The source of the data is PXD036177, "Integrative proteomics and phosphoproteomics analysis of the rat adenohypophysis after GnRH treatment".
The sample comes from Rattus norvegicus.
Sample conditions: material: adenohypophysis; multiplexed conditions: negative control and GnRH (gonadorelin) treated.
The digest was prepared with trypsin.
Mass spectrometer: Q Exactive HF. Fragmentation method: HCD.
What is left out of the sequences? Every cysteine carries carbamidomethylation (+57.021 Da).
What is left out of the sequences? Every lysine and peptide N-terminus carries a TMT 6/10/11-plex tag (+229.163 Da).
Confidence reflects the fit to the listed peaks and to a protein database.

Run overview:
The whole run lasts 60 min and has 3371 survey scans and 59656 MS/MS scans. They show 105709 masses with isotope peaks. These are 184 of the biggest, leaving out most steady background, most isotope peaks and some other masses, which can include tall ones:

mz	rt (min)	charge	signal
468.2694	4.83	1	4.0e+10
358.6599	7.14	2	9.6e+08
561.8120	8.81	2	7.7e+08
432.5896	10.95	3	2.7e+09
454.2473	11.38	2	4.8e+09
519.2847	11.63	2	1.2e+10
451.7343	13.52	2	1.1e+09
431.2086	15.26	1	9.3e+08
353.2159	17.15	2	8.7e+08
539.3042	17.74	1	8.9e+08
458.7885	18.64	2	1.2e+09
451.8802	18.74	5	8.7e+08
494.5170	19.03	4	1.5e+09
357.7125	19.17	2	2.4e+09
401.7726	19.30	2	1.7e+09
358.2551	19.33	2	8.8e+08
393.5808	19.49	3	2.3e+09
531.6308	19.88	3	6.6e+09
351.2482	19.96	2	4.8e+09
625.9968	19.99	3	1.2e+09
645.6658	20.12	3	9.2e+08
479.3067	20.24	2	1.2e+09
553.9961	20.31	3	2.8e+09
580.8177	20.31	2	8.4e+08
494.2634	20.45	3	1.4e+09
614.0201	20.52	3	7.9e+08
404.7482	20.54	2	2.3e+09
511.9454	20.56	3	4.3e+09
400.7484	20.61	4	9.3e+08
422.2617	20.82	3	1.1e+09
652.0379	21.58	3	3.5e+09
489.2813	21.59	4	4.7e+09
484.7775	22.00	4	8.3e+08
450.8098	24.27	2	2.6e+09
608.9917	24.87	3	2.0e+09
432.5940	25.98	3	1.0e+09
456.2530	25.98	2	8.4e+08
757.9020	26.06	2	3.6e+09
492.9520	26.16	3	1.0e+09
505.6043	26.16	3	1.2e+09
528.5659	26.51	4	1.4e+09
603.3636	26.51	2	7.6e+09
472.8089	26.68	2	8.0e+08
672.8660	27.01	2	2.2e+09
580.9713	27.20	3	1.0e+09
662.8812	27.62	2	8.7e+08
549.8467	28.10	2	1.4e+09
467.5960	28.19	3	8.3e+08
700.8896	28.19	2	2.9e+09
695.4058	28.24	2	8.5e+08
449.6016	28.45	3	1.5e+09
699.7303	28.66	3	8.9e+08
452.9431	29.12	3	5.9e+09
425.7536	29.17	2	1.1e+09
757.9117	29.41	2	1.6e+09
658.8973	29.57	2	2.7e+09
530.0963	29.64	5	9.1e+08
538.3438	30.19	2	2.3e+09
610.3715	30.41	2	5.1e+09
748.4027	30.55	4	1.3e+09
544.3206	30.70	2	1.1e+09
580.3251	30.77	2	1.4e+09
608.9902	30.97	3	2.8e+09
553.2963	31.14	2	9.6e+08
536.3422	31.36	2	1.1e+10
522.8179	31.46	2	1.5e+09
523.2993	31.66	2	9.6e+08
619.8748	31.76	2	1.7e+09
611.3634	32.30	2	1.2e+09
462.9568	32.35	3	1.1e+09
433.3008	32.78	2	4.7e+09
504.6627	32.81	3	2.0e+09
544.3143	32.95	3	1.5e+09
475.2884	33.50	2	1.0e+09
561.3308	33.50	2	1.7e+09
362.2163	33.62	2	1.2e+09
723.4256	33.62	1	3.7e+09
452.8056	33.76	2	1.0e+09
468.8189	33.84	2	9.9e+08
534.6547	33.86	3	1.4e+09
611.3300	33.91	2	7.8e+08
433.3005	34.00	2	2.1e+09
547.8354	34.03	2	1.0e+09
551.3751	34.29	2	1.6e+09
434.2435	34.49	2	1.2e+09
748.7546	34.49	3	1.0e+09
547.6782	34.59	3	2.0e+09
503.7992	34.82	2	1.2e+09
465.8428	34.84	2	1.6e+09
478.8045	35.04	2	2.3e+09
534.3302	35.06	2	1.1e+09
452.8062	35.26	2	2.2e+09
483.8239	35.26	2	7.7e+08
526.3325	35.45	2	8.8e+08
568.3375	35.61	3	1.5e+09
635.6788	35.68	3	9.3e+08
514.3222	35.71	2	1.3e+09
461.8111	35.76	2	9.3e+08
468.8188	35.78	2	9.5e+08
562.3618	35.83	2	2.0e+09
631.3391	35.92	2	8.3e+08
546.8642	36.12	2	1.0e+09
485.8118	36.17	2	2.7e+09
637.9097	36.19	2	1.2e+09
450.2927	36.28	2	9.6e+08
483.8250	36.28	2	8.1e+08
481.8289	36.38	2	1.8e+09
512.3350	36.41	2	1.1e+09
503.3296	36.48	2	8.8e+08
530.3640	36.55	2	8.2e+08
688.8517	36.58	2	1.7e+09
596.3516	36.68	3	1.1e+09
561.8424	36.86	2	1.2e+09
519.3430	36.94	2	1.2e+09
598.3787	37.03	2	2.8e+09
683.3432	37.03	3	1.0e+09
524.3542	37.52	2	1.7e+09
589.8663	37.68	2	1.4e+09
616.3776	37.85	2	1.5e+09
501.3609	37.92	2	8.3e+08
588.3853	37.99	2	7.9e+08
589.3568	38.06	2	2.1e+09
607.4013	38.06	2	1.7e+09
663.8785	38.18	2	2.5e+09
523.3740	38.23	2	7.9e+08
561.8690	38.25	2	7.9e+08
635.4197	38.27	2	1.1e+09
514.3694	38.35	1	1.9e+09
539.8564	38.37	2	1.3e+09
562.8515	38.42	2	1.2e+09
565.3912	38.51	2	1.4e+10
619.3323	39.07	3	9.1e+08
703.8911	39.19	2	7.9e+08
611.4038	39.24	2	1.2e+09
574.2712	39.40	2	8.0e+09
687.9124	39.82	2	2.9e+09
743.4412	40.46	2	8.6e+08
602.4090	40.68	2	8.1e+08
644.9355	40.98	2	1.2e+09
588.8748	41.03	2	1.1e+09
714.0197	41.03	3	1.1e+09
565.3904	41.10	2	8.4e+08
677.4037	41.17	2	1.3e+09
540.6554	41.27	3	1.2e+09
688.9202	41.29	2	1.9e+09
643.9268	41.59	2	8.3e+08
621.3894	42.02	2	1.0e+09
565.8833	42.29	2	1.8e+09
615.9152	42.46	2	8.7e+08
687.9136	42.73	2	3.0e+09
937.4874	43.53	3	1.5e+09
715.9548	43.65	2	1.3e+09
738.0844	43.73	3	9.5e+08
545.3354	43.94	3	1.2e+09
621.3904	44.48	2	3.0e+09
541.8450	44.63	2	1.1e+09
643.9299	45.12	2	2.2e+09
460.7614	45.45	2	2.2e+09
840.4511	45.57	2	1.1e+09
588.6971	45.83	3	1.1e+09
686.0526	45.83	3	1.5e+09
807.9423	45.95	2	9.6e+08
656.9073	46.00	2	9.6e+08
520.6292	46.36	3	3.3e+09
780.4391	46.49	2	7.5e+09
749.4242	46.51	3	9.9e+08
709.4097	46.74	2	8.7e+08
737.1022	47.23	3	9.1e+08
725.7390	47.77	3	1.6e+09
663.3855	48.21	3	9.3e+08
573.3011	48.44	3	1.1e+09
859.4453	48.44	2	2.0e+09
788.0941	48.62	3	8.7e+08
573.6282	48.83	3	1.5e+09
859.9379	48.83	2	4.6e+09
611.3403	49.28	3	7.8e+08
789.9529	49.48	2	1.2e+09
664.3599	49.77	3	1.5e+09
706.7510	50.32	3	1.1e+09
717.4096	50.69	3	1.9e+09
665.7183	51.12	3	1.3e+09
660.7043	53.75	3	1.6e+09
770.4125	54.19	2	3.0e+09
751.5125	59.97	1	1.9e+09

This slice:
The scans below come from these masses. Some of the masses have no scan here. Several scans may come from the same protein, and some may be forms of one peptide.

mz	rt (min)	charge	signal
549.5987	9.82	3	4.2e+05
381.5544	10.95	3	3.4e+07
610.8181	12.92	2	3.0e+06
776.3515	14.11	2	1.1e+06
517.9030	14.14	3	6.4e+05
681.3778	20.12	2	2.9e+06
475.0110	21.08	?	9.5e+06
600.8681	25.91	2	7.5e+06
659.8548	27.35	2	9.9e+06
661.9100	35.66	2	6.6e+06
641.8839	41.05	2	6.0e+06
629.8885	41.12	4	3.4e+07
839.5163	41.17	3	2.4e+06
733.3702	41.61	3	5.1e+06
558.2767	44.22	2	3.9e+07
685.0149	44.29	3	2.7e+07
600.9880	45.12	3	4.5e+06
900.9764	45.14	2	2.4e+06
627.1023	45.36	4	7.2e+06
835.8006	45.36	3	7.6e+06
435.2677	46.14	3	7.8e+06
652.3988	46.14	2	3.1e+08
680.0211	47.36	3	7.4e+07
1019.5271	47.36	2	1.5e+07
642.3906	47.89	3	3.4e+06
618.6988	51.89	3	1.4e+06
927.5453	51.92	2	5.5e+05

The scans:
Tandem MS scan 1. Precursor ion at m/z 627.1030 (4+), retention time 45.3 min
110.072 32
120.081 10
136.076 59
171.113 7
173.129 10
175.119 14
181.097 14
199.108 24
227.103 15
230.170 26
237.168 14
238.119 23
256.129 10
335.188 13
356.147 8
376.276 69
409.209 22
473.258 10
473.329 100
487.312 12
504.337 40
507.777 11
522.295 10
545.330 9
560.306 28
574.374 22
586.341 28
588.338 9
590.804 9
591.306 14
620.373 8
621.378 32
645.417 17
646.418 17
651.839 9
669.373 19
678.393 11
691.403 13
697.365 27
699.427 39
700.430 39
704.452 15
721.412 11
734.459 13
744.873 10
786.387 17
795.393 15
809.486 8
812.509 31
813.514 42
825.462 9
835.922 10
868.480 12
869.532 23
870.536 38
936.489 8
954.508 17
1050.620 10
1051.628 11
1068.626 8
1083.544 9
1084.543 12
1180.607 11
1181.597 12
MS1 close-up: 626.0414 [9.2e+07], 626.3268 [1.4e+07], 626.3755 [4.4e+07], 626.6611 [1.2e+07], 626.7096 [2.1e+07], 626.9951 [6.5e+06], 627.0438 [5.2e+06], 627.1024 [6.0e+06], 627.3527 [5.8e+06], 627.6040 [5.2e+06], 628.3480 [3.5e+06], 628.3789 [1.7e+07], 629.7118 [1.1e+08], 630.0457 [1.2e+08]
Ions assigned: H immonium = 110.072, Y immonium = 136.076, tag ion = 230.170, y1 = 376.276, y2-NH3 = 487.312, y2 = 504.337, b9(2+) = 651.839, y4 = 704.452, b11(2+) = 744.873, b12-H2O(2+) = 786.387, b12(2+) = 795.393, b13-H2O(2+) = 835.922
Match: AEVIM[Oxidation]NYHVGETVLSLQK
Reliability: probable, 90%
Protein: Splicing factor 3B subunit 3 (Sf3b3, E9PT66)

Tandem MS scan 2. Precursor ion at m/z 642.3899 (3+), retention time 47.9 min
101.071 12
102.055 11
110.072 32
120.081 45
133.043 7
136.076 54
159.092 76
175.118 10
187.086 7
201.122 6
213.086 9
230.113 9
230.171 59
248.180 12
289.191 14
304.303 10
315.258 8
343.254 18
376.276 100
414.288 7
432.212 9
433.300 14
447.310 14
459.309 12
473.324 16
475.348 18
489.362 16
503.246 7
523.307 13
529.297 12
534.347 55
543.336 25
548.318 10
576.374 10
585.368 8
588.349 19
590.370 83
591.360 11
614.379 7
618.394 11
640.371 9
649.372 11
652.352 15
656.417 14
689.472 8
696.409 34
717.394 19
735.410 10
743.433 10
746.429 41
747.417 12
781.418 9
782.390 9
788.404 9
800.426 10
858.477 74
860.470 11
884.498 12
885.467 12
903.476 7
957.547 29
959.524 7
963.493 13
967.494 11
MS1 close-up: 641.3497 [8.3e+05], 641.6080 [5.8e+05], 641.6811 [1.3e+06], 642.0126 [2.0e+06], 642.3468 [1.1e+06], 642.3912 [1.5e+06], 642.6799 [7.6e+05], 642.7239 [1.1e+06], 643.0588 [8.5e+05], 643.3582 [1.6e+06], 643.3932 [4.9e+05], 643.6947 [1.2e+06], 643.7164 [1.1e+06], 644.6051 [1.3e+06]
Ions assigned: E immonium = 102.055, tag ion = 230.171, a1 = 315.258, b1 = 343.254, y1 = 376.276, y2 = 433.300, y3 = 534.347, b8(2+) = 590.370, y4 = 649.372, b10(2+) = 696.409, y11(2+) = 735.410, y5 = 746.429
Match: ILELLRPDPN[Deamidated]TGK
Reliability: confident, 99%
Protein: Splicing factor 3B subunit 3 (Sf3b3, E9PT66)

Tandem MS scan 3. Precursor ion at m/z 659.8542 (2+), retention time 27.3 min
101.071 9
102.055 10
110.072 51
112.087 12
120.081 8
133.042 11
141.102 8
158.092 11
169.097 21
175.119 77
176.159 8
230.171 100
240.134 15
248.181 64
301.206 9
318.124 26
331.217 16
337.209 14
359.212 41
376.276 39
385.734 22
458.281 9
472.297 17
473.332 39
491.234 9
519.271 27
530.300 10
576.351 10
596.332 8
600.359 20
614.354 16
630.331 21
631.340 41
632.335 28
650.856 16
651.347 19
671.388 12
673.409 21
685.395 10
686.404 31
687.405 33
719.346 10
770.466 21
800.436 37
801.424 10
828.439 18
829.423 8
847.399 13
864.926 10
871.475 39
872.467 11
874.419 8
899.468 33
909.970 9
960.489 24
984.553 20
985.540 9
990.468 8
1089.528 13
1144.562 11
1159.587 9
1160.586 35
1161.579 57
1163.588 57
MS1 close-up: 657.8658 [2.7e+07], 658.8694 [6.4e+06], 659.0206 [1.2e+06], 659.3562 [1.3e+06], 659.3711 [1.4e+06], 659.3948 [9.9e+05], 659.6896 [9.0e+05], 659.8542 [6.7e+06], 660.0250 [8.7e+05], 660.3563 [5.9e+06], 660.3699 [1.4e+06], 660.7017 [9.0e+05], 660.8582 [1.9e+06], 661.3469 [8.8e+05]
Ions assigned: Q immonium = 101.071, E immonium = 102.055, R-NH3 immonium = 112.087, C(cam) immonium = 133.042, y1-NH3 = 158.092, y1 = 175.119, tag ion = 230.171, y2-NH3 = 318.124, a1 = 331.217, b1 = 359.212, b2 = 472.297, y4 = 519.271, b3 = 600.359, p-H2O(2+) = 650.856, p-NH3(2+) = 651.347, b4 = 671.388, y6 = 719.346, b5 = 800.436, y7 = 847.399, b6 = 871.475, y8 = 960.489, b7 = 984.553
Match: ELQAEALCR
Reliability: confident, 99%
Protein: BAG family molecular chaperone regulator 1 (Bag1, B0K019)

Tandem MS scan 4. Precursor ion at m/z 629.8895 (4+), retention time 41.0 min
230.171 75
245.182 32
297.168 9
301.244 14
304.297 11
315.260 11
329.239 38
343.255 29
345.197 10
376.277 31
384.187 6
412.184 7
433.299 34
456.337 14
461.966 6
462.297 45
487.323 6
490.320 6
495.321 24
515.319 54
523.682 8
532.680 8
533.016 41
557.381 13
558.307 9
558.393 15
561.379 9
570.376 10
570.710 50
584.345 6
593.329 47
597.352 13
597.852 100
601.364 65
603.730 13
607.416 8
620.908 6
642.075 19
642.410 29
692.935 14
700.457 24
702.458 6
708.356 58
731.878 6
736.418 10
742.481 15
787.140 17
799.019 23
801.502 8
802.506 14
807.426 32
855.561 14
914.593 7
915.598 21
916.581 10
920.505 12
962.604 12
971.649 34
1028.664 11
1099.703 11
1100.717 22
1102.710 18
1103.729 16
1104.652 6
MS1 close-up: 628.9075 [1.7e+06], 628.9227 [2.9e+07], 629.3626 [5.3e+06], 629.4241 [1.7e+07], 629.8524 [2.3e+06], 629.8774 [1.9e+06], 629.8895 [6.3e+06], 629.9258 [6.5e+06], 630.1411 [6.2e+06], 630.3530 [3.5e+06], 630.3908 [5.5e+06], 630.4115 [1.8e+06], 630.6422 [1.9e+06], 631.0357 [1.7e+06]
Ions assigned: tag ion = 230.171, y3(2+) = 297.168, b1 = 345.197, y1 = 376.277, y2 = 433.299, b6(3+) = 462.297, b7(3+) = 495.321, b8(3+) = 533.016, b9(3+) = 570.710, y3 = 593.329, b10(3+) = 603.730, b11(3+) = 642.075, b11(3+) iso1 = 642.410, b2 = 702.458, y4 = 708.356, b7(2+) = 742.481, b8(2+) = 799.019, y5 = 807.426, b9(2+) = 855.561, y6 = 920.505, b11(2+) = 962.604
Match: DKPLKDVIIVDCGK
Reliability: confident, 99%
Protein: Peptidyl-prolyl cis-trans isomerase B (Ppib, P24368)

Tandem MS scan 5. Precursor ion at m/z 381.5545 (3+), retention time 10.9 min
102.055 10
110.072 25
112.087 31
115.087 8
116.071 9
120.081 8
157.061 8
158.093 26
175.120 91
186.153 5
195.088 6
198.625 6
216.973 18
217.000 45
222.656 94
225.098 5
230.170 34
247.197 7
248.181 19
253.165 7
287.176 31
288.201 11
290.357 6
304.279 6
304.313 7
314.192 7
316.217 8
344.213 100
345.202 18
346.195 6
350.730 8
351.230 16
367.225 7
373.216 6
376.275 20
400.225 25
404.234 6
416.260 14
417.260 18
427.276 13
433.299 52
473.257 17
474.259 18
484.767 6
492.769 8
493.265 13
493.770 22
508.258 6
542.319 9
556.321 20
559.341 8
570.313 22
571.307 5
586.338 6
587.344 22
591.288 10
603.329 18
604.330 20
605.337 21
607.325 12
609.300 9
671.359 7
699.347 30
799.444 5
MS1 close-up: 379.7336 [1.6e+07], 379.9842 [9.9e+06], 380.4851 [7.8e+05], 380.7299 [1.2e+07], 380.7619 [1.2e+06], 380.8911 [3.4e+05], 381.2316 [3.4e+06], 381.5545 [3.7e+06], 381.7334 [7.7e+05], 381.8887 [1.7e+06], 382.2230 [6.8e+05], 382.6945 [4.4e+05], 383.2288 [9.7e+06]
Ions assigned: E immonium = 102.055, R-NH3 immonium = 112.087, y1-NH3 = 158.093, y1 = 175.120, y3(2+) = 222.656, tag ion = 230.170, y4(2+) = 287.176, y2-NH3 = 314.192, a1 = 316.217, b1 = 344.213, y6(2+) = 400.225, y3-NH3 = 427.276, b6(2+) = 484.767, a3 = 542.319, y4-NH3 = 556.321, b3 = 570.313, a4 = 671.359, b4 = 699.347, y6 = 799.444
Match: NPEEIRR
Reliability: likely, 80%
Protein: Annexin A4 (Anxa4, P55260), if the peptide is right

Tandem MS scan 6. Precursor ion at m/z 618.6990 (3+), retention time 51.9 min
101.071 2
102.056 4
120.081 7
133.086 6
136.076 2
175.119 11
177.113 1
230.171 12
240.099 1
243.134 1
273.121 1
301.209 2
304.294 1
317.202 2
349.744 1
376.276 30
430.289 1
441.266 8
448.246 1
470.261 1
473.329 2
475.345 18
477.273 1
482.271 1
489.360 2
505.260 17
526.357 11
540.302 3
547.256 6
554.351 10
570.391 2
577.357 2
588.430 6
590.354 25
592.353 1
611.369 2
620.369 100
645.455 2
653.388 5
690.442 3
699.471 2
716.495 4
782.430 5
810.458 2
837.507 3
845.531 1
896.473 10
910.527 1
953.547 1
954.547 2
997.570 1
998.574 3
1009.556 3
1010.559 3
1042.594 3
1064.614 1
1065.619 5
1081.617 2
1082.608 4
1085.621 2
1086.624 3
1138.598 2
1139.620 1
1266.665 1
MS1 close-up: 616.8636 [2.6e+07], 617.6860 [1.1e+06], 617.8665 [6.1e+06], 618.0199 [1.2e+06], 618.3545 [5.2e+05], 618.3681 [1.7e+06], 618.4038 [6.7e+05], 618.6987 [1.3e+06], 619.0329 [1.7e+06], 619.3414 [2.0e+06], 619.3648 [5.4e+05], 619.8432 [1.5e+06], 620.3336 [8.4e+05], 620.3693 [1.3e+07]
Ions assigned: Q immonium = 101.071, E immonium = 102.056, F immonium = 120.081, Y immonium = 136.076, tag ion = 230.171, y1 = 376.276, int. LENL = 470.261, y2 = 475.345, b2 = 540.302, y3 = 588.430, y8-H2O(2+) = 592.353, b3 = 653.388, y4 = 716.495, b4 = 782.430, y5 = 845.531, b5 = 896.473, b6 = 1009.556, b6 iso1 = 1010.559, b7 = 1138.598, b8 = 1266.665
Match: FYLENLEQIVK
Reliability: confident, 99%
Protein: Nucleolar complex protein 3 homolog (Noc3l, D4AB23)

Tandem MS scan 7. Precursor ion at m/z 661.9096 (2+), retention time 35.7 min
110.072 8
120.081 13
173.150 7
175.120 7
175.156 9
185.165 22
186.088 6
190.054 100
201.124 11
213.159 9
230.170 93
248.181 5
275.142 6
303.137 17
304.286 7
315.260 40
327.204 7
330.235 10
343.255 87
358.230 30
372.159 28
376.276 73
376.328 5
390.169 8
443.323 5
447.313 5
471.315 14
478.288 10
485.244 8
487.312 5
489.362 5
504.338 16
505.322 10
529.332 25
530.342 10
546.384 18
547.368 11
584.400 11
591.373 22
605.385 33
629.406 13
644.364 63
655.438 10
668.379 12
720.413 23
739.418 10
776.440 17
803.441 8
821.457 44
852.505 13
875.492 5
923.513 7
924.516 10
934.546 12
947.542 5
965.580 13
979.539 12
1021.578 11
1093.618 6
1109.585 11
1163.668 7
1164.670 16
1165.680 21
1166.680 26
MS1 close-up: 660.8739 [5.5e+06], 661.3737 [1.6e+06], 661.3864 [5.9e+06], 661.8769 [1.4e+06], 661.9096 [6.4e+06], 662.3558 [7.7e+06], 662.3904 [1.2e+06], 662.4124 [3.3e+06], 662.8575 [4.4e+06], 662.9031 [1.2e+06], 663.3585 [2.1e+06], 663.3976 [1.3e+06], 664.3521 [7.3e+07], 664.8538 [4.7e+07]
Ions assigned: tag ion = 230.170, a1 = 330.235, b1 = 358.230, y1 = 376.276, a2 = 443.323, b2 = 471.315, y2-H2O = 487.312, y2 = 505.322, b3 = 584.400, b4 = 655.438, y3 = 668.379, y4 = 739.418, y5 = 852.505, b6 = 947.542, y6 = 965.580
Match: QLLAYEK
Reliability: confident, 99%
Protein: DCC-interacting protein 13-beta (Appl2, B4F779)

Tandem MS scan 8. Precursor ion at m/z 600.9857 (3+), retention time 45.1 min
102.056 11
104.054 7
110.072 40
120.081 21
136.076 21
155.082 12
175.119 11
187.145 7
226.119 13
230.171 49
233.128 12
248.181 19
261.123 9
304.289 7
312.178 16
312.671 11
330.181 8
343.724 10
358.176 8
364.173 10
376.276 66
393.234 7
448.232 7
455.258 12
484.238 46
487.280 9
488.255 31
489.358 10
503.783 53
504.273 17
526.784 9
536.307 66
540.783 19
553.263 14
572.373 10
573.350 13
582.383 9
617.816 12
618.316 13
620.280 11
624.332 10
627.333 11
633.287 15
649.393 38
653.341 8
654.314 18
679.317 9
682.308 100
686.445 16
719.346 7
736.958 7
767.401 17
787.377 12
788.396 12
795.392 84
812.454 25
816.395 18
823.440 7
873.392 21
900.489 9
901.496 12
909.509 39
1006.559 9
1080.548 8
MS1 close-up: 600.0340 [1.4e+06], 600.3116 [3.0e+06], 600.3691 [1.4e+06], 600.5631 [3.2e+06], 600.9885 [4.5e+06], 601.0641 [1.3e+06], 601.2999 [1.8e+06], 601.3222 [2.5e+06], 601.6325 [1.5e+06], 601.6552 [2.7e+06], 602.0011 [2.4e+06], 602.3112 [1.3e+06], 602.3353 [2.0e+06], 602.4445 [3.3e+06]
Ions assigned: E immonium = 102.056, Y immonium = 136.076, tag ion = 230.171, int. PY-CO = 233.128, int. PY = 261.123, int. PPY = 358.176, y1 = 376.276, b1 = 393.234, y5(2+) = 455.258, y6(2+) = 503.783, y2 = 536.307, b2 = 553.263, y3 = 649.393, a3 = 654.314, b3 = 682.308, a4 = 767.401, b4 = 795.392, y4 = 812.454, y5 = 909.509, y6 = 1006.559
Match: YCELPPYLCK
Reliability: confident, 99%
Protein: Lysophospholipase D GDPD1 (Gdpd1, Q0VGK4)

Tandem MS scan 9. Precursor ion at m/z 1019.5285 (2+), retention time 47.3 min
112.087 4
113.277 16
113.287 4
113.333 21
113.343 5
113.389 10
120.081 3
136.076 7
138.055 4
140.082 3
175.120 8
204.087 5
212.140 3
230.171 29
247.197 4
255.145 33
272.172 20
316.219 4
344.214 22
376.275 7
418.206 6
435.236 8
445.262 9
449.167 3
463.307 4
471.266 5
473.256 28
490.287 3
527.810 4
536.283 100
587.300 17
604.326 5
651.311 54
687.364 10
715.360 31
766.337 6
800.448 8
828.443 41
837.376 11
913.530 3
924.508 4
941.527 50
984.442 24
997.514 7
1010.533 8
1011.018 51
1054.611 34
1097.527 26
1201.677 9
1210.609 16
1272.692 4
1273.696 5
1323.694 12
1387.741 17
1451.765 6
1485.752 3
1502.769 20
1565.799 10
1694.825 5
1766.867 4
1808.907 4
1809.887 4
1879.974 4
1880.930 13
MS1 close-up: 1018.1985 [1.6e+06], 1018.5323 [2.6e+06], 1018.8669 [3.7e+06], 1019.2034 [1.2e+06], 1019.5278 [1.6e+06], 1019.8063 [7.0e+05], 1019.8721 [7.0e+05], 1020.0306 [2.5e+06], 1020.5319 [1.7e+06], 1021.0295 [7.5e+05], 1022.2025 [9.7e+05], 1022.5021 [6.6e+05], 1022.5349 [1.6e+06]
Ions assigned: R-NH3 immonium = 112.087, F immonium = 120.081, Y immonium = 136.076, y1 = 175.120, tag ion = 230.171, y2-NH3 = 255.145, y2 = 272.172, a1 = 316.219, b1 = 344.214, y3-NH3 = 418.206, y3 = 435.236, a2 = 445.262, int. FADD = 449.167, b2 = 473.256, y4 = 536.283, b3 = 587.300, y5 = 651.311, a4 = 687.364, b4 = 715.360, y6 = 766.337, a5 = 800.448, b5 = 828.443, y7 = 837.376, a6 = 913.530, b6-NH3 = 924.508, b6 = 941.527, y8 = 984.442, p-NH3(2+) = 1011.018, b7 = 1054.611, y9 = 1097.527, b8 = 1201.677, y10 = 1210.609, y11 = 1323.694, b10 = 1387.741, y12 = 1451.765, b11-NH3 = 1485.752, b11 = 1502.769, y13 = 1565.799
Match: NENQLIIFADDTYPR
Reliability: confident, 99%
Protein: Splicing factor 3B subunit 3 (Sf3b3, E9PT66)

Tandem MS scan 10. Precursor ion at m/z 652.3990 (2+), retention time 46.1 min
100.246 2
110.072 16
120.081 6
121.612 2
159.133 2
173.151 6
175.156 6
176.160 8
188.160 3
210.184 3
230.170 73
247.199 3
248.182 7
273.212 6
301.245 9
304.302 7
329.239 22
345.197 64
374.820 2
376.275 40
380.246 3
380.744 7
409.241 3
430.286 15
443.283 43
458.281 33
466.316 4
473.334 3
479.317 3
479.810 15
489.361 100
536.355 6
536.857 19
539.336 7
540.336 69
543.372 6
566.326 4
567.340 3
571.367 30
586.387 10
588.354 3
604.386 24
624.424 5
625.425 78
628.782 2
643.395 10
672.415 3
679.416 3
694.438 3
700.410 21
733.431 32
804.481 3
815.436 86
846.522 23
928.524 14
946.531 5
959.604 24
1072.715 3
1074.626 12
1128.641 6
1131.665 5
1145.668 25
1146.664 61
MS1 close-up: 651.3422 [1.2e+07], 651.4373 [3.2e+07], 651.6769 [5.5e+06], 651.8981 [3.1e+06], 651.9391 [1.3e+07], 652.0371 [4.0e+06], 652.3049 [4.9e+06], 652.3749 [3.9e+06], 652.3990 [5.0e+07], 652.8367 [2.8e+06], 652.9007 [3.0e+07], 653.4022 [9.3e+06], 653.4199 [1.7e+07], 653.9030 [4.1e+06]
Ions assigned: tag ion = 230.170, b1 = 345.197, y1 = 376.275, a2 = 430.286, b2 = 458.281, y2 = 489.361, a3 = 543.372, b3 = 571.367, y3 = 604.386, p-H2O(2+) = 643.395, a4 = 672.415, b4 = 700.410, y4 = 733.431, b5 = 815.436, y5 = 846.522, b6 = 928.524, y6 = 959.604
Match: DLLEDLK
Reliability: probable, 90%
Could also be: DLIEDLK, unlikely, 5%
Leucine and isoleucine cannot be told apart here.
Protein: Annexin A4 (Anxa4, P55260)

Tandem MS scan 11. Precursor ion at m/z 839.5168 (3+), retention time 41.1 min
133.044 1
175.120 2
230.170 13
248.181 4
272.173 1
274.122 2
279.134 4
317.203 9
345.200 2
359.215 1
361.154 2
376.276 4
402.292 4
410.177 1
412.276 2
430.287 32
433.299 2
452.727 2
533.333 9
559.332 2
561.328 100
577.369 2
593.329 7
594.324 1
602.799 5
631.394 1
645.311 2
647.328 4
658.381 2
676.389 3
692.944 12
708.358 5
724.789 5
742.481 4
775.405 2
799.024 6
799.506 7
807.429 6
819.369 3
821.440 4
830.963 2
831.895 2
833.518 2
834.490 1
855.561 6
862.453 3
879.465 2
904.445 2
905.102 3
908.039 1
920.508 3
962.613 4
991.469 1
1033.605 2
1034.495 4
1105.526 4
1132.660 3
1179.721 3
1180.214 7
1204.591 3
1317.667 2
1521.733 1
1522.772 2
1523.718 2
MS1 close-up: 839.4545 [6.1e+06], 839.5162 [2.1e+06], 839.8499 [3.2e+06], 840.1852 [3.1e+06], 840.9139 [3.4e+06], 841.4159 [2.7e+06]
The same neutral mass as scan 4, at another charge and at about the same time. The peaks in common include scan 4's b9(2+), b11(2+), y1, y2, y3, y4, y5 and y6.
Ions assigned: C(cam) immonium = 133.044, tag ion = 230.170, a1 = 317.203, b1 = 345.200, y1 = 376.276, y2 = 433.299, y3 = 593.329, b6(2+) = 692.944, y4 = 708.358, y13(3+) = 724.789, b7(2+) = 742.481, b8(2+) = 799.024, b3 = 799.506, y5 = 807.429, p-H2O(3+) = 833.518, b9(2+) = 855.561, b10(2+) = 905.102, y12(2+) = 908.039, y6 = 920.508, b11(2+) = 962.613, y7 = 1033.605, y8 = 1132.660
Match: DKPLKDVIIVDCGK
Reliability: confident, 99%
Protein: Peptidyl-prolyl cis-trans isomerase B (Ppib, P24368)

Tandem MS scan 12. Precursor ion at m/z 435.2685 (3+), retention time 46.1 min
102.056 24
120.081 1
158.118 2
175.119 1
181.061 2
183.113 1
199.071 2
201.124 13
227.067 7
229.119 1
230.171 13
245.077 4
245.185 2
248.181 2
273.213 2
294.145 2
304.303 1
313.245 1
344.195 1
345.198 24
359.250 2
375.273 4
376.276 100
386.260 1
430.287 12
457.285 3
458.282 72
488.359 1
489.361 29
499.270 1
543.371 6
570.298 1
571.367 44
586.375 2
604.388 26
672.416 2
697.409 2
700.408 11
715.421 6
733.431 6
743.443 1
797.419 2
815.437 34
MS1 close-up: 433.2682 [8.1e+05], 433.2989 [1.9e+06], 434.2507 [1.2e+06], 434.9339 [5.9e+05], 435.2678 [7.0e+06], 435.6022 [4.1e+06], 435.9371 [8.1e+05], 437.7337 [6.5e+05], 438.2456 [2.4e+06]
Same neutral mass as scan 10, at another charge and at about the same time. Recurring here: that scan's b2, b3, b4, b5, y1, y2, y3 and y4.
Ions assigned: E immonium = 102.056, int. DL-CO = 201.124, int. ED-H2O = 227.067, int. DL = 229.119, tag ion = 230.171, int. ED = 245.077, y2(2+) = 245.185, b1 = 345.198, y1-NH3 = 359.250, y1 = 376.276, a2 = 430.287, b2 = 458.282, y2 = 489.361, a3 = 543.371, b3 = 571.367, y3-H2O = 586.375, y3 = 604.388, a4 = 672.416, b4 = 700.408, y4-H2O = 715.421, y4 = 733.431, b5-H2O = 797.419, b5 = 815.437
Match: DLLEDLK
Reliability: probable, 90%
Could also be: DLIEDLK, unlikely, 5%
Leucine and isoleucine cannot be told apart here.
Protein: Annexin A4 (Anxa4, P55260)

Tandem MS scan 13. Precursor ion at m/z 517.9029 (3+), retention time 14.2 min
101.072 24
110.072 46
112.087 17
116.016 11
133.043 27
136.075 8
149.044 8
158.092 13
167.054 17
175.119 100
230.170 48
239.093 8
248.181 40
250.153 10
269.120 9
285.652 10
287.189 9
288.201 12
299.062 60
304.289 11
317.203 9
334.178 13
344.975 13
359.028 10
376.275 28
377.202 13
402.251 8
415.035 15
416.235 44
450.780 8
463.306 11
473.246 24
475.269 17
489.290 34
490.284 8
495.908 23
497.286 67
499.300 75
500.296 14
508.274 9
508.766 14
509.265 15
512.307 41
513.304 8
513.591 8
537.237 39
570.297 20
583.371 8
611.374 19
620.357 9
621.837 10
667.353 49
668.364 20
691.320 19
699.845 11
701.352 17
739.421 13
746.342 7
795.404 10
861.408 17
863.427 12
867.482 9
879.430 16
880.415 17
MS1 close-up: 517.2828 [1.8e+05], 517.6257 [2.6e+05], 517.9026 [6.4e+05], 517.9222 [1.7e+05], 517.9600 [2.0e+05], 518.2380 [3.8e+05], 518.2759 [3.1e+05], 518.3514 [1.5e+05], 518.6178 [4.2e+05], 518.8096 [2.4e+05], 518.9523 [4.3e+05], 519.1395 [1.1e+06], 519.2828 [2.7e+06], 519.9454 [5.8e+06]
Ions assigned: Q immonium = 101.072, R-NH3 immonium = 112.087, C(cam) immonium = 133.043, y1-NH3 = 158.092, y1 = 175.119, tag ion = 230.170, y4(2+) = 250.153, b1 = 377.202, y3 = 402.251, y4 = 499.300, b2 = 537.237, b4 = 691.320, y6 = 701.352
Match: M[Oxidation]CPGCSDPVQR
Reliability: confident, 99%
Protein: E3 ubiquitin-protein ligase Hakai (Cbll1, A0ABK0LJ47)

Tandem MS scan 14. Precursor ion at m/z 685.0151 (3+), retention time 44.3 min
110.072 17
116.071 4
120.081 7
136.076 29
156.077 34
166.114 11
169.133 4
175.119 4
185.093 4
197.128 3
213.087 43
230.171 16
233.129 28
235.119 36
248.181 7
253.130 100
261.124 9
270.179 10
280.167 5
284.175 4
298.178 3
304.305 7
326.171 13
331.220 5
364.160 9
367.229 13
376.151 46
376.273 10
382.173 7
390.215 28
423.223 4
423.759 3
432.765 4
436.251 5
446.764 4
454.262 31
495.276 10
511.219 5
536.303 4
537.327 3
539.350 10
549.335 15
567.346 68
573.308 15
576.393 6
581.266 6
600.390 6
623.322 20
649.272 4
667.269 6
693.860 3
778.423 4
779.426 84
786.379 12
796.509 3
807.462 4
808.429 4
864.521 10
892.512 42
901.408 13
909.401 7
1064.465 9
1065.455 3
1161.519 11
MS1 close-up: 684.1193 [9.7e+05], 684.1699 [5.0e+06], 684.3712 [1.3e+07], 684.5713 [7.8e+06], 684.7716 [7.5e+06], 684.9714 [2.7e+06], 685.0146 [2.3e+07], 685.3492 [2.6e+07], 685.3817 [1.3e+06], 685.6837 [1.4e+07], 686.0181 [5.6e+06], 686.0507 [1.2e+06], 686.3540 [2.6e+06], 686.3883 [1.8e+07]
Ions assigned: -
Match: unknown

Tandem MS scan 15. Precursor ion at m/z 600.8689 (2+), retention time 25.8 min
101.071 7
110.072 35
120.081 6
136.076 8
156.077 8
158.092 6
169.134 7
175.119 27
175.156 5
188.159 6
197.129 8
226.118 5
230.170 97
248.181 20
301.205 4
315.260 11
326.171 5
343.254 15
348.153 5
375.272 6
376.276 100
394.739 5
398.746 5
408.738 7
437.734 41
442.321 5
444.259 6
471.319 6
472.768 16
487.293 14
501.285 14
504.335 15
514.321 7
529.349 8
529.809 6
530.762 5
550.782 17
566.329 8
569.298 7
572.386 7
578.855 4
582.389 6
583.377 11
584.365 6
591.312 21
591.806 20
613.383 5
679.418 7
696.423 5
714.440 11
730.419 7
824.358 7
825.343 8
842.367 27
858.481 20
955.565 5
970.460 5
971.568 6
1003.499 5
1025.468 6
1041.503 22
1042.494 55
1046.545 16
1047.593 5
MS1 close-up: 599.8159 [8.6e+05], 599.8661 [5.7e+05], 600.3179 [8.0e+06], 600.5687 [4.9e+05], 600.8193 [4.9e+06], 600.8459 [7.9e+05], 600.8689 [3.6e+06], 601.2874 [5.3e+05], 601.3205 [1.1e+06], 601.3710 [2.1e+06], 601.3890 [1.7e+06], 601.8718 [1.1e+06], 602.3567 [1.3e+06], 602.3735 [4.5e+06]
Ions assigned: Q immonium = 101.071, y1-NH3 = 158.092, y1 = 175.119, tag ion = 230.170, a1 = 315.260, b1 = 343.254, b2 = 471.319, y4 = 487.293, b4 = 613.383, b5-H2O = 696.423, b5 = 714.440, y7 = 730.419, y8 = 858.481, b7 = 955.565
Match: IQAATLQAR
Reliability: confident, 99%
Protein: Tetratricopeptide repeat domain 39A (Ttc39a, F7F7D5)

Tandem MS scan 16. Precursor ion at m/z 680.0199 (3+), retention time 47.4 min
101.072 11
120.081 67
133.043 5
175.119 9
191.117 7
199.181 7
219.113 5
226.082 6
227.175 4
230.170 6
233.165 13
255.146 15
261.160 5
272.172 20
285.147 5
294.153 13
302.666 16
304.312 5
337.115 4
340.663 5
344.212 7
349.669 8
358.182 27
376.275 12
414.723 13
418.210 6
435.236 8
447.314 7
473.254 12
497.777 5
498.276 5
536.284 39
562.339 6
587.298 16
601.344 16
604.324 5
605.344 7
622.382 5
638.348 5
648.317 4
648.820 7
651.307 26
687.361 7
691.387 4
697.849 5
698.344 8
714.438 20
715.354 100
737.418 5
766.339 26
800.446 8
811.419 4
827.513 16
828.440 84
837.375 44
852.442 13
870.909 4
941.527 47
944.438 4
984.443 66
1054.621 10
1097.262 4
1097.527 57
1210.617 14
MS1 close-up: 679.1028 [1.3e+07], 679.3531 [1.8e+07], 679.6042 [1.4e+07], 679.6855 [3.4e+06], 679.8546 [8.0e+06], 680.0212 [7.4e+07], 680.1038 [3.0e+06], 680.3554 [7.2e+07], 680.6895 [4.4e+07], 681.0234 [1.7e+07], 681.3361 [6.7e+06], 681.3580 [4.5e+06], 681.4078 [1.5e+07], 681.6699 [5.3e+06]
The same neutral mass as scan 9, in a different charge state and at about the same time. Recurring here: that scan's y3, y4, y5, y6, y7, y8, y9 and y10.
Ions assigned: Q immonium = 101.072, F immonium = 120.081, y1 = 175.119, int. FA-CO = 191.117, int. LI-CO = 199.181, int. FA = 219.113, int. LI = 227.175, tag ion = 230.170, int. IF-CO = 233.165, y2-NH3 = 255.146, int. IF = 261.160, y2 = 272.172, b1 = 344.212, y3-NH3 = 418.210, y3 = 435.236, b2 = 473.254, y4 = 536.284, b3 = 587.298, y5 = 651.307, a4 = 687.361, b4 = 715.354, y6 = 766.339, a5 = 800.446, b5-NH3 = 811.419, b5 = 828.440, y7 = 837.375, b6 = 941.527, y8 = 984.443, b7 = 1054.621, y9 = 1097.527, y10 = 1210.617
Match: NENQLIIFADDTYPR
Reliability: confident, 99%
Protein: Splicing factor 3B subunit 3 (Sf3b3, E9PT66)

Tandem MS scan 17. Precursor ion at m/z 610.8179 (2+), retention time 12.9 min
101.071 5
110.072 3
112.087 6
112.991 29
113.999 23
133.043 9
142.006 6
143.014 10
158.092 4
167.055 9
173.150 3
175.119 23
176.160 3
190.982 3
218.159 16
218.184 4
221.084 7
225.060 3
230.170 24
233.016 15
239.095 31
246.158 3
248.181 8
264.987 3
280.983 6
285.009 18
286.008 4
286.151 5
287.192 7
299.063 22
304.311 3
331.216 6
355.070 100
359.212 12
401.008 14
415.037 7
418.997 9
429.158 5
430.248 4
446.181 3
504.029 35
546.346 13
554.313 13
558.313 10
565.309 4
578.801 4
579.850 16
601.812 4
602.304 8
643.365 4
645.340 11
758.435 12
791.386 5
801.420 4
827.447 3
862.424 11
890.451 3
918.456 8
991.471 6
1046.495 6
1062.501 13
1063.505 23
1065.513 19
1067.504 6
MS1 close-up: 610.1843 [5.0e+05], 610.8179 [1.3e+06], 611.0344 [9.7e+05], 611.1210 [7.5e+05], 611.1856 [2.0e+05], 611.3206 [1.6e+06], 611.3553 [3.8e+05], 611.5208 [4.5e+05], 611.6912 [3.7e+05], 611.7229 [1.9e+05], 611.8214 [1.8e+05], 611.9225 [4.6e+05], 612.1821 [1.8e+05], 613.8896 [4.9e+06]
Ions assigned: Q immonium = 101.071, R-NH3 immonium = 112.087, C(cam) immonium = 133.043, y1-NH3 = 158.092, y1 = 175.119, tag ion = 230.170, y2-NH3 = 286.151, a1 = 331.216, b1 = 359.212, b2 = 430.248, y3-NH3 = 446.181, b3 = 558.313, p-H2O(2+) = 601.812, p-NH3(2+) = 602.304, b4 = 645.340, b5 = 758.435, y6 = 791.386, y7 = 862.424, b6 = 918.456, b7 = 1046.495
Match: EAQSLCQR
Reliability: confident, 99%
Protein: Tetratricopeptide repeat domain 39A (Ttc39a, F7F7D5)

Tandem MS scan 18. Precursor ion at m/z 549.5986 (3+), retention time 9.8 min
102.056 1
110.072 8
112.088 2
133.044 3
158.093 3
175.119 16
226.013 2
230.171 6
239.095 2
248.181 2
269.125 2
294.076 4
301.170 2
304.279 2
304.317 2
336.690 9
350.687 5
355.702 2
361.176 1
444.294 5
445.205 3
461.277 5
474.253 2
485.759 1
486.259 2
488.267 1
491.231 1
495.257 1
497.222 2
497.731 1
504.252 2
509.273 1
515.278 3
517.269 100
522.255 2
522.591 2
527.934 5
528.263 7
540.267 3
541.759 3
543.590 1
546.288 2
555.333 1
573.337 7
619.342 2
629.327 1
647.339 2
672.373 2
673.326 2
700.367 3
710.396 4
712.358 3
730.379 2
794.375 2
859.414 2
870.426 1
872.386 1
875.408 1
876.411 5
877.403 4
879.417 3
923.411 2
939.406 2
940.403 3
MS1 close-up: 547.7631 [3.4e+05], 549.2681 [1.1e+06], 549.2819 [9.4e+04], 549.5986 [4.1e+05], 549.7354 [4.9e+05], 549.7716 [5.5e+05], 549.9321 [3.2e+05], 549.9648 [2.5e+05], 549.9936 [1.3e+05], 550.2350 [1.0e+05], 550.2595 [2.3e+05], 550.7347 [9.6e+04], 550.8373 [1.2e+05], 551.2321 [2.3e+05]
Ions assigned: E immonium = 102.056, H immonium = 110.072, R-NH3 immonium = 112.088, C(cam) immonium = 133.044, y1-NH3 = 158.093, y1 = 175.119, tag ion = 230.171, y6(2+) = 355.702, y4 = 444.294, b3 = 515.278, p-CH4SO(3+) = 527.934, p-NH3(3+) = 543.590, y5 = 573.337, y6 = 710.396, b5-CH4SO = 712.358, y7 = 870.426, b6-CH4SO = 872.386
Match: NGNM[Oxidation]NCHEGIVR selected as M+1
Reliability: confident, 99%
Protein: Ribonuclease 4 (Rnase4, O55004)

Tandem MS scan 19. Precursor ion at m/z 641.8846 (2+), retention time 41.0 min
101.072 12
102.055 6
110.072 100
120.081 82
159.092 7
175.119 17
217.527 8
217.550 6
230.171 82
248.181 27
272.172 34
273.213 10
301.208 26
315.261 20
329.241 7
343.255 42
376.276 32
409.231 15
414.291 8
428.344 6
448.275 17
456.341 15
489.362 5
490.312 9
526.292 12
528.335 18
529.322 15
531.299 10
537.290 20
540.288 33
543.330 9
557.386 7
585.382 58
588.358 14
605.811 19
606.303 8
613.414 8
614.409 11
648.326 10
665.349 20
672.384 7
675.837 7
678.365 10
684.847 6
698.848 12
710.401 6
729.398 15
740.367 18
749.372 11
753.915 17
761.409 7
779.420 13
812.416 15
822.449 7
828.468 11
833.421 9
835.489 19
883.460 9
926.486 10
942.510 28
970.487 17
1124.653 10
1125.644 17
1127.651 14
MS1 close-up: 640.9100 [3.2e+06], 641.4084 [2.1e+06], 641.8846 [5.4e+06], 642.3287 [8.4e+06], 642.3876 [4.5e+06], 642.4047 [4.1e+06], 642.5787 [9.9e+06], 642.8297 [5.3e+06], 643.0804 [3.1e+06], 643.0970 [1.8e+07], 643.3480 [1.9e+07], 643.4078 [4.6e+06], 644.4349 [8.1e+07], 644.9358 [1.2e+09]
Ions assigned: F immonium = 120.081, tag ion = 230.171, a1 = 273.213, b1 = 301.208, y1 = 376.276, b2 = 448.275, y5 = 835.489
Match: AFPFTNK
Reliability: probable, 95%
Protein: Lymphatic vessel endothelial hyaluronan receptor 1 (Lyve1, A0ABK0LFD9)
Likely also present: AIEEGVNHMWTVSAFQQHPR [z=4] - y1 = 175.119, y2 = 272.172, y3 = 409.231, b2 = 414.291, y4 = 537.290, y5 = 665.349, b5 = 729.398, y6 = 812.416, b6 = 828.468, y7 = 883.460, b7 = 942.510, y8 = 970.487

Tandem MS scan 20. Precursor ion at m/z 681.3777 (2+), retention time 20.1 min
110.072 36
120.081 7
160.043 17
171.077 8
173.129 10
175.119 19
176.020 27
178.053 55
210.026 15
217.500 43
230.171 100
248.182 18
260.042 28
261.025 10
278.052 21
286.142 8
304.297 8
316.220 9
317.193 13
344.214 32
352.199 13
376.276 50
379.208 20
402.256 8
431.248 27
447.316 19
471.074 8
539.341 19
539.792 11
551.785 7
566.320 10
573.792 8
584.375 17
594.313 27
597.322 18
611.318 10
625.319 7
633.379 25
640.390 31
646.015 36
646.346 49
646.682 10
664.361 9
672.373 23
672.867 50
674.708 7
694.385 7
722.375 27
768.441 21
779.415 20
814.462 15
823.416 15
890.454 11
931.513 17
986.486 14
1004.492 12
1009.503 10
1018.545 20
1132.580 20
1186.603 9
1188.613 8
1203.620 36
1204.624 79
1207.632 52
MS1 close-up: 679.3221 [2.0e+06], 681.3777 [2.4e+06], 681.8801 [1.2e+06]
Ions assigned: tag ion = 230.171, a1 = 316.220, b1 = 344.214, y1 = 376.276, b2 = 431.248, y2 = 539.341, a3 = 566.320, b3 = 594.313, y3 = 640.390, p-H2O(2+) = 672.373, p-NH3(2+) = 672.867, b4 = 722.375, y4 = 768.441, b5 = 823.416, y5 = 931.513, b6 = 986.486, y6 = 1018.545
Match: NSYQTYK
Reliability: confident, 99%
Protein: Tetratricopeptide repeat domain 39A (Ttc39a, F7F7D5)

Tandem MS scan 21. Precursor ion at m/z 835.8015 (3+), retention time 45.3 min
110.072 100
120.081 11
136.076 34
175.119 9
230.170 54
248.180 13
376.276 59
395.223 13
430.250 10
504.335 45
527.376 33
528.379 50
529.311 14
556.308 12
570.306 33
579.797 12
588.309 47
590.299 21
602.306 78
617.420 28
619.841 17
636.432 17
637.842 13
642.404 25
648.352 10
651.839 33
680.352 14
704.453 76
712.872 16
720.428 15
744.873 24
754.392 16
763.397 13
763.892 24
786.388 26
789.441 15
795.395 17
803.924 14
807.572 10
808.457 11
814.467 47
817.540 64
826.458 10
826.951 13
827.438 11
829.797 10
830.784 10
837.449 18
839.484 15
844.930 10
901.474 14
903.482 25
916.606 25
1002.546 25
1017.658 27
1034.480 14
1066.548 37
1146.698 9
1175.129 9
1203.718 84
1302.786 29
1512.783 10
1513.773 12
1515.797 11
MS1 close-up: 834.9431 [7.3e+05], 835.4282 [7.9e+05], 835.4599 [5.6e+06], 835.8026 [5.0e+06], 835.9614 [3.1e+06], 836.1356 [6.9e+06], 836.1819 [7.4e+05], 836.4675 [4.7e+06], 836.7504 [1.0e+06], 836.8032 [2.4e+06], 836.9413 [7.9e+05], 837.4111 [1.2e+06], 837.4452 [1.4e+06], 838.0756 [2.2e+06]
Same neutral mass as scan 1, in a different charge state and at about the same time. The peaks in common include that scan's b9(2+), b11(2+), b12(2+), y1, y2 and y4.
Ions assigned: H immonium = 110.072, Y immonium = 136.076, tag ion = 230.170, y1 = 376.276, b2 = 430.250, y2 = 504.335, b8(2+) = 602.306, y3 = 617.420, b4 = 642.404, b9(2+) = 651.839, b10(2+) = 680.352, y4 = 704.453, y11(2+) = 720.428, b11(2+) = 744.873, b12-H2O(2+) = 786.388, b5 = 789.441, b12(2+) = 795.395, p-CH4SO(3+) = 814.467, y5 = 817.540, p-H2O(3+) = 829.797, b6-CH4SO = 839.484, b13(2+) = 844.930, b14(2+) = 901.474, b6 = 903.482, y6 = 916.606, b7-CH4SO = 1002.546, y7 = 1017.658, b7 = 1066.548, y8 = 1146.698, y9 = 1203.718, y10 = 1302.786
Match: AEVIM[Oxidation]NYHVGETVLSLQK
Reliability: confident, 99%
Protein: Splicing factor 3B subunit 3 (Sf3b3, E9PT66)

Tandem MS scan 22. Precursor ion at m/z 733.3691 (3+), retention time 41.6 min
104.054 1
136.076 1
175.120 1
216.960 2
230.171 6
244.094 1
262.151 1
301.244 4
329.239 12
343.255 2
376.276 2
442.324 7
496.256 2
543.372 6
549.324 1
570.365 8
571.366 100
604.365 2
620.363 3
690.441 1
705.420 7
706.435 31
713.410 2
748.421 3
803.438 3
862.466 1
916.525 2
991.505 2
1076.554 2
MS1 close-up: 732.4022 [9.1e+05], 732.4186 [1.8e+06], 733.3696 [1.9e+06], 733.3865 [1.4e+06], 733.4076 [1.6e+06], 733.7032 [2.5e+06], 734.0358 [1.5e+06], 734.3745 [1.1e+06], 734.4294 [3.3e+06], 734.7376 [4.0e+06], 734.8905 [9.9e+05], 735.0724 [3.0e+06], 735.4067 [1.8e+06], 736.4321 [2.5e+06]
Ions assigned: M immonium = 104.054, Y immonium = 136.076, y1 = 175.120, tag ion = 230.171, y2 = 262.151, a1 = 301.244, b1 = 329.239, b3 = 549.324, b4 = 620.363, b5 = 748.421, y7 = 803.438, b6 = 862.466, y8 = 916.525, b7 = 991.505, y9 = 1076.554
Match: VYGAQNEMCLATQQLSR
Reliability: confident, 99%
Protein: DCC-interacting protein 13-beta (Appl2, B4F779)

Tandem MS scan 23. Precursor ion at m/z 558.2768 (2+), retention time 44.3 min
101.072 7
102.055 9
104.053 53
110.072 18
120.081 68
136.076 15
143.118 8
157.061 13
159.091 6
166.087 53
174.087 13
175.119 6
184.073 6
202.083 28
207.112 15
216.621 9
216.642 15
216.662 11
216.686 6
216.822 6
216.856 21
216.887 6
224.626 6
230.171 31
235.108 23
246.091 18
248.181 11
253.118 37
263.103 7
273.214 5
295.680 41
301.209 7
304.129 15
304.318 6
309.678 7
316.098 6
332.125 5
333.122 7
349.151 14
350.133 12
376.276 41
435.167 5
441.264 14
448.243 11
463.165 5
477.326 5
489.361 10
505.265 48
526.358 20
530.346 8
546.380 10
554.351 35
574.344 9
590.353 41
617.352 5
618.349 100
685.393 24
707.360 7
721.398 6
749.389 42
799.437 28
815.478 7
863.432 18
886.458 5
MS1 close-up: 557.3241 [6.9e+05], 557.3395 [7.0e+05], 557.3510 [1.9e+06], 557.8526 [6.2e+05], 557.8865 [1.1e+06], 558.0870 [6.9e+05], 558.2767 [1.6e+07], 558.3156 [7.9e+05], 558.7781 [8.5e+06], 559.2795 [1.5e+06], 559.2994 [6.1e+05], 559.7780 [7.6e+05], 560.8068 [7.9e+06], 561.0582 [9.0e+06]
Ions assigned: M immonium = 104.053, F immonium = 120.081, y1 = 166.087, int. NS-CO = 174.087, int. NS-H2O = 184.073, int. NS = 202.083, tag ion = 230.171, y2-H2O = 235.108, int. MN = 246.091, y2 = 253.118, a1 = 273.214, b1 = 301.209, int. MNS = 333.122, y3-H2O = 349.151, y3-NH3 = 350.133, b3-CH4SO = 441.264, b2 = 448.243, b3 = 505.265, b4-CH4SO = 554.351, a4 = 590.353, b4 = 618.349, b5-CH4SO = 685.393, a5 = 721.398, b5 = 749.389, b6-CH4SO = 799.437, b6 = 863.432
Match: AM[Oxidation]GIMNSF
Reliability: confident, 99%
Protein: Histone H2B type 1 (Q00715)

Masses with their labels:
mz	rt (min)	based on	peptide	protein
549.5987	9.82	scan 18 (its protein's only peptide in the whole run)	NGNM[Oxidation]NCHEGIVR selected as M+1	Rnase4 (rests on one peptide)
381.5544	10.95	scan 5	NPEEIRR (uncertain)	Anxa4, if the peptide is right
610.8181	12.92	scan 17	EAQSLCQR	Ttc39a
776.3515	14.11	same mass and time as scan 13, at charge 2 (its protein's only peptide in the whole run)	M[Oxidation]CPGCSDPVQR	Cbll1 (rests on one peptide)
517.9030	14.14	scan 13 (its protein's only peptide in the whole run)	M[Oxidation]CPGCSDPVQR	Cbll1 (rests on one peptide)
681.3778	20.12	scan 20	NSYQTYK	Ttc39a
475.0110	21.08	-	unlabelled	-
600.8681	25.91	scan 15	IQAATLQAR	Ttc39a
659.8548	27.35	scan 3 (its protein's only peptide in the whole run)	ELQAEALCR	Bag1 (rests on one peptide)
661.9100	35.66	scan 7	QLLAYEK	Appl2
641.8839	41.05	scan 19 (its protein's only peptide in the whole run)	AFPFTNK	Lyve1 (rests on one peptide)
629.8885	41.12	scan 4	DKPLKDVIIVDCGK	Ppib
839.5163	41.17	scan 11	DKPLKDVIIVDCGK	Ppib
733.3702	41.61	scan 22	VYGAQNEMCLATQQLSR	Appl2
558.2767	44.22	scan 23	AM[Oxidation]GIMNSF	Histone H2B type 1 (Q00715)
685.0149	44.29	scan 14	unlabelled	-
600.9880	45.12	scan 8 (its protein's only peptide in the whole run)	YCELPPYLCK	Gdpd1 (rests on one peptide)
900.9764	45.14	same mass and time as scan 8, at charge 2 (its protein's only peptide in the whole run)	YCELPPYLCK	Gdpd1 (rests on one peptide)
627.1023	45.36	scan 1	AEVIM[Oxidation]NYHVGETVLSLQK	Sf3b3
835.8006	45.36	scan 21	AEVIM[Oxidation]NYHVGETVLSLQK	Sf3b3
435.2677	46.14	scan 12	DLLEDLK	Anxa4
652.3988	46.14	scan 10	DLLEDLK	Anxa4
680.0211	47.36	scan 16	NENQLIIFADDTYPR	Sf3b3
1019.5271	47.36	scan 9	NENQLIIFADDTYPR	Sf3b3
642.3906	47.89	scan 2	ILELLRPDPN[Deamidated]TGK	Sf3b3
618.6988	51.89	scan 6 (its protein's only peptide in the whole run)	FYLENLEQIVK	Noc3l (rests on one peptide)
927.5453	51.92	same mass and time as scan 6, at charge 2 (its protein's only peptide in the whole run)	FYLENLEQIVK	Noc3l (rests on one peptide)

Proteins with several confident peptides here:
- Scans 1, 2, 9, 16 and 21: 3 peptides of Splicing factor 3B subunit 3 (Sf3b3, E9PT66). These scans cover residues 37-49, 1017-1031 and 1089-1106 of its 1217 residues.
- Scans 7 and 22: 2 peptides of DCC-interacting protein 13-beta (Appl2, B4F779). These scans cover residues 47-70 of its 662 residues.
- Scans 15, 17 and 20: 3 peptides of Tetratricopeptide repeat domain 39A (Ttc39a, F7F7D5). These scans cover residues 90-97, 161-167 and 557-565 of its 581 residues.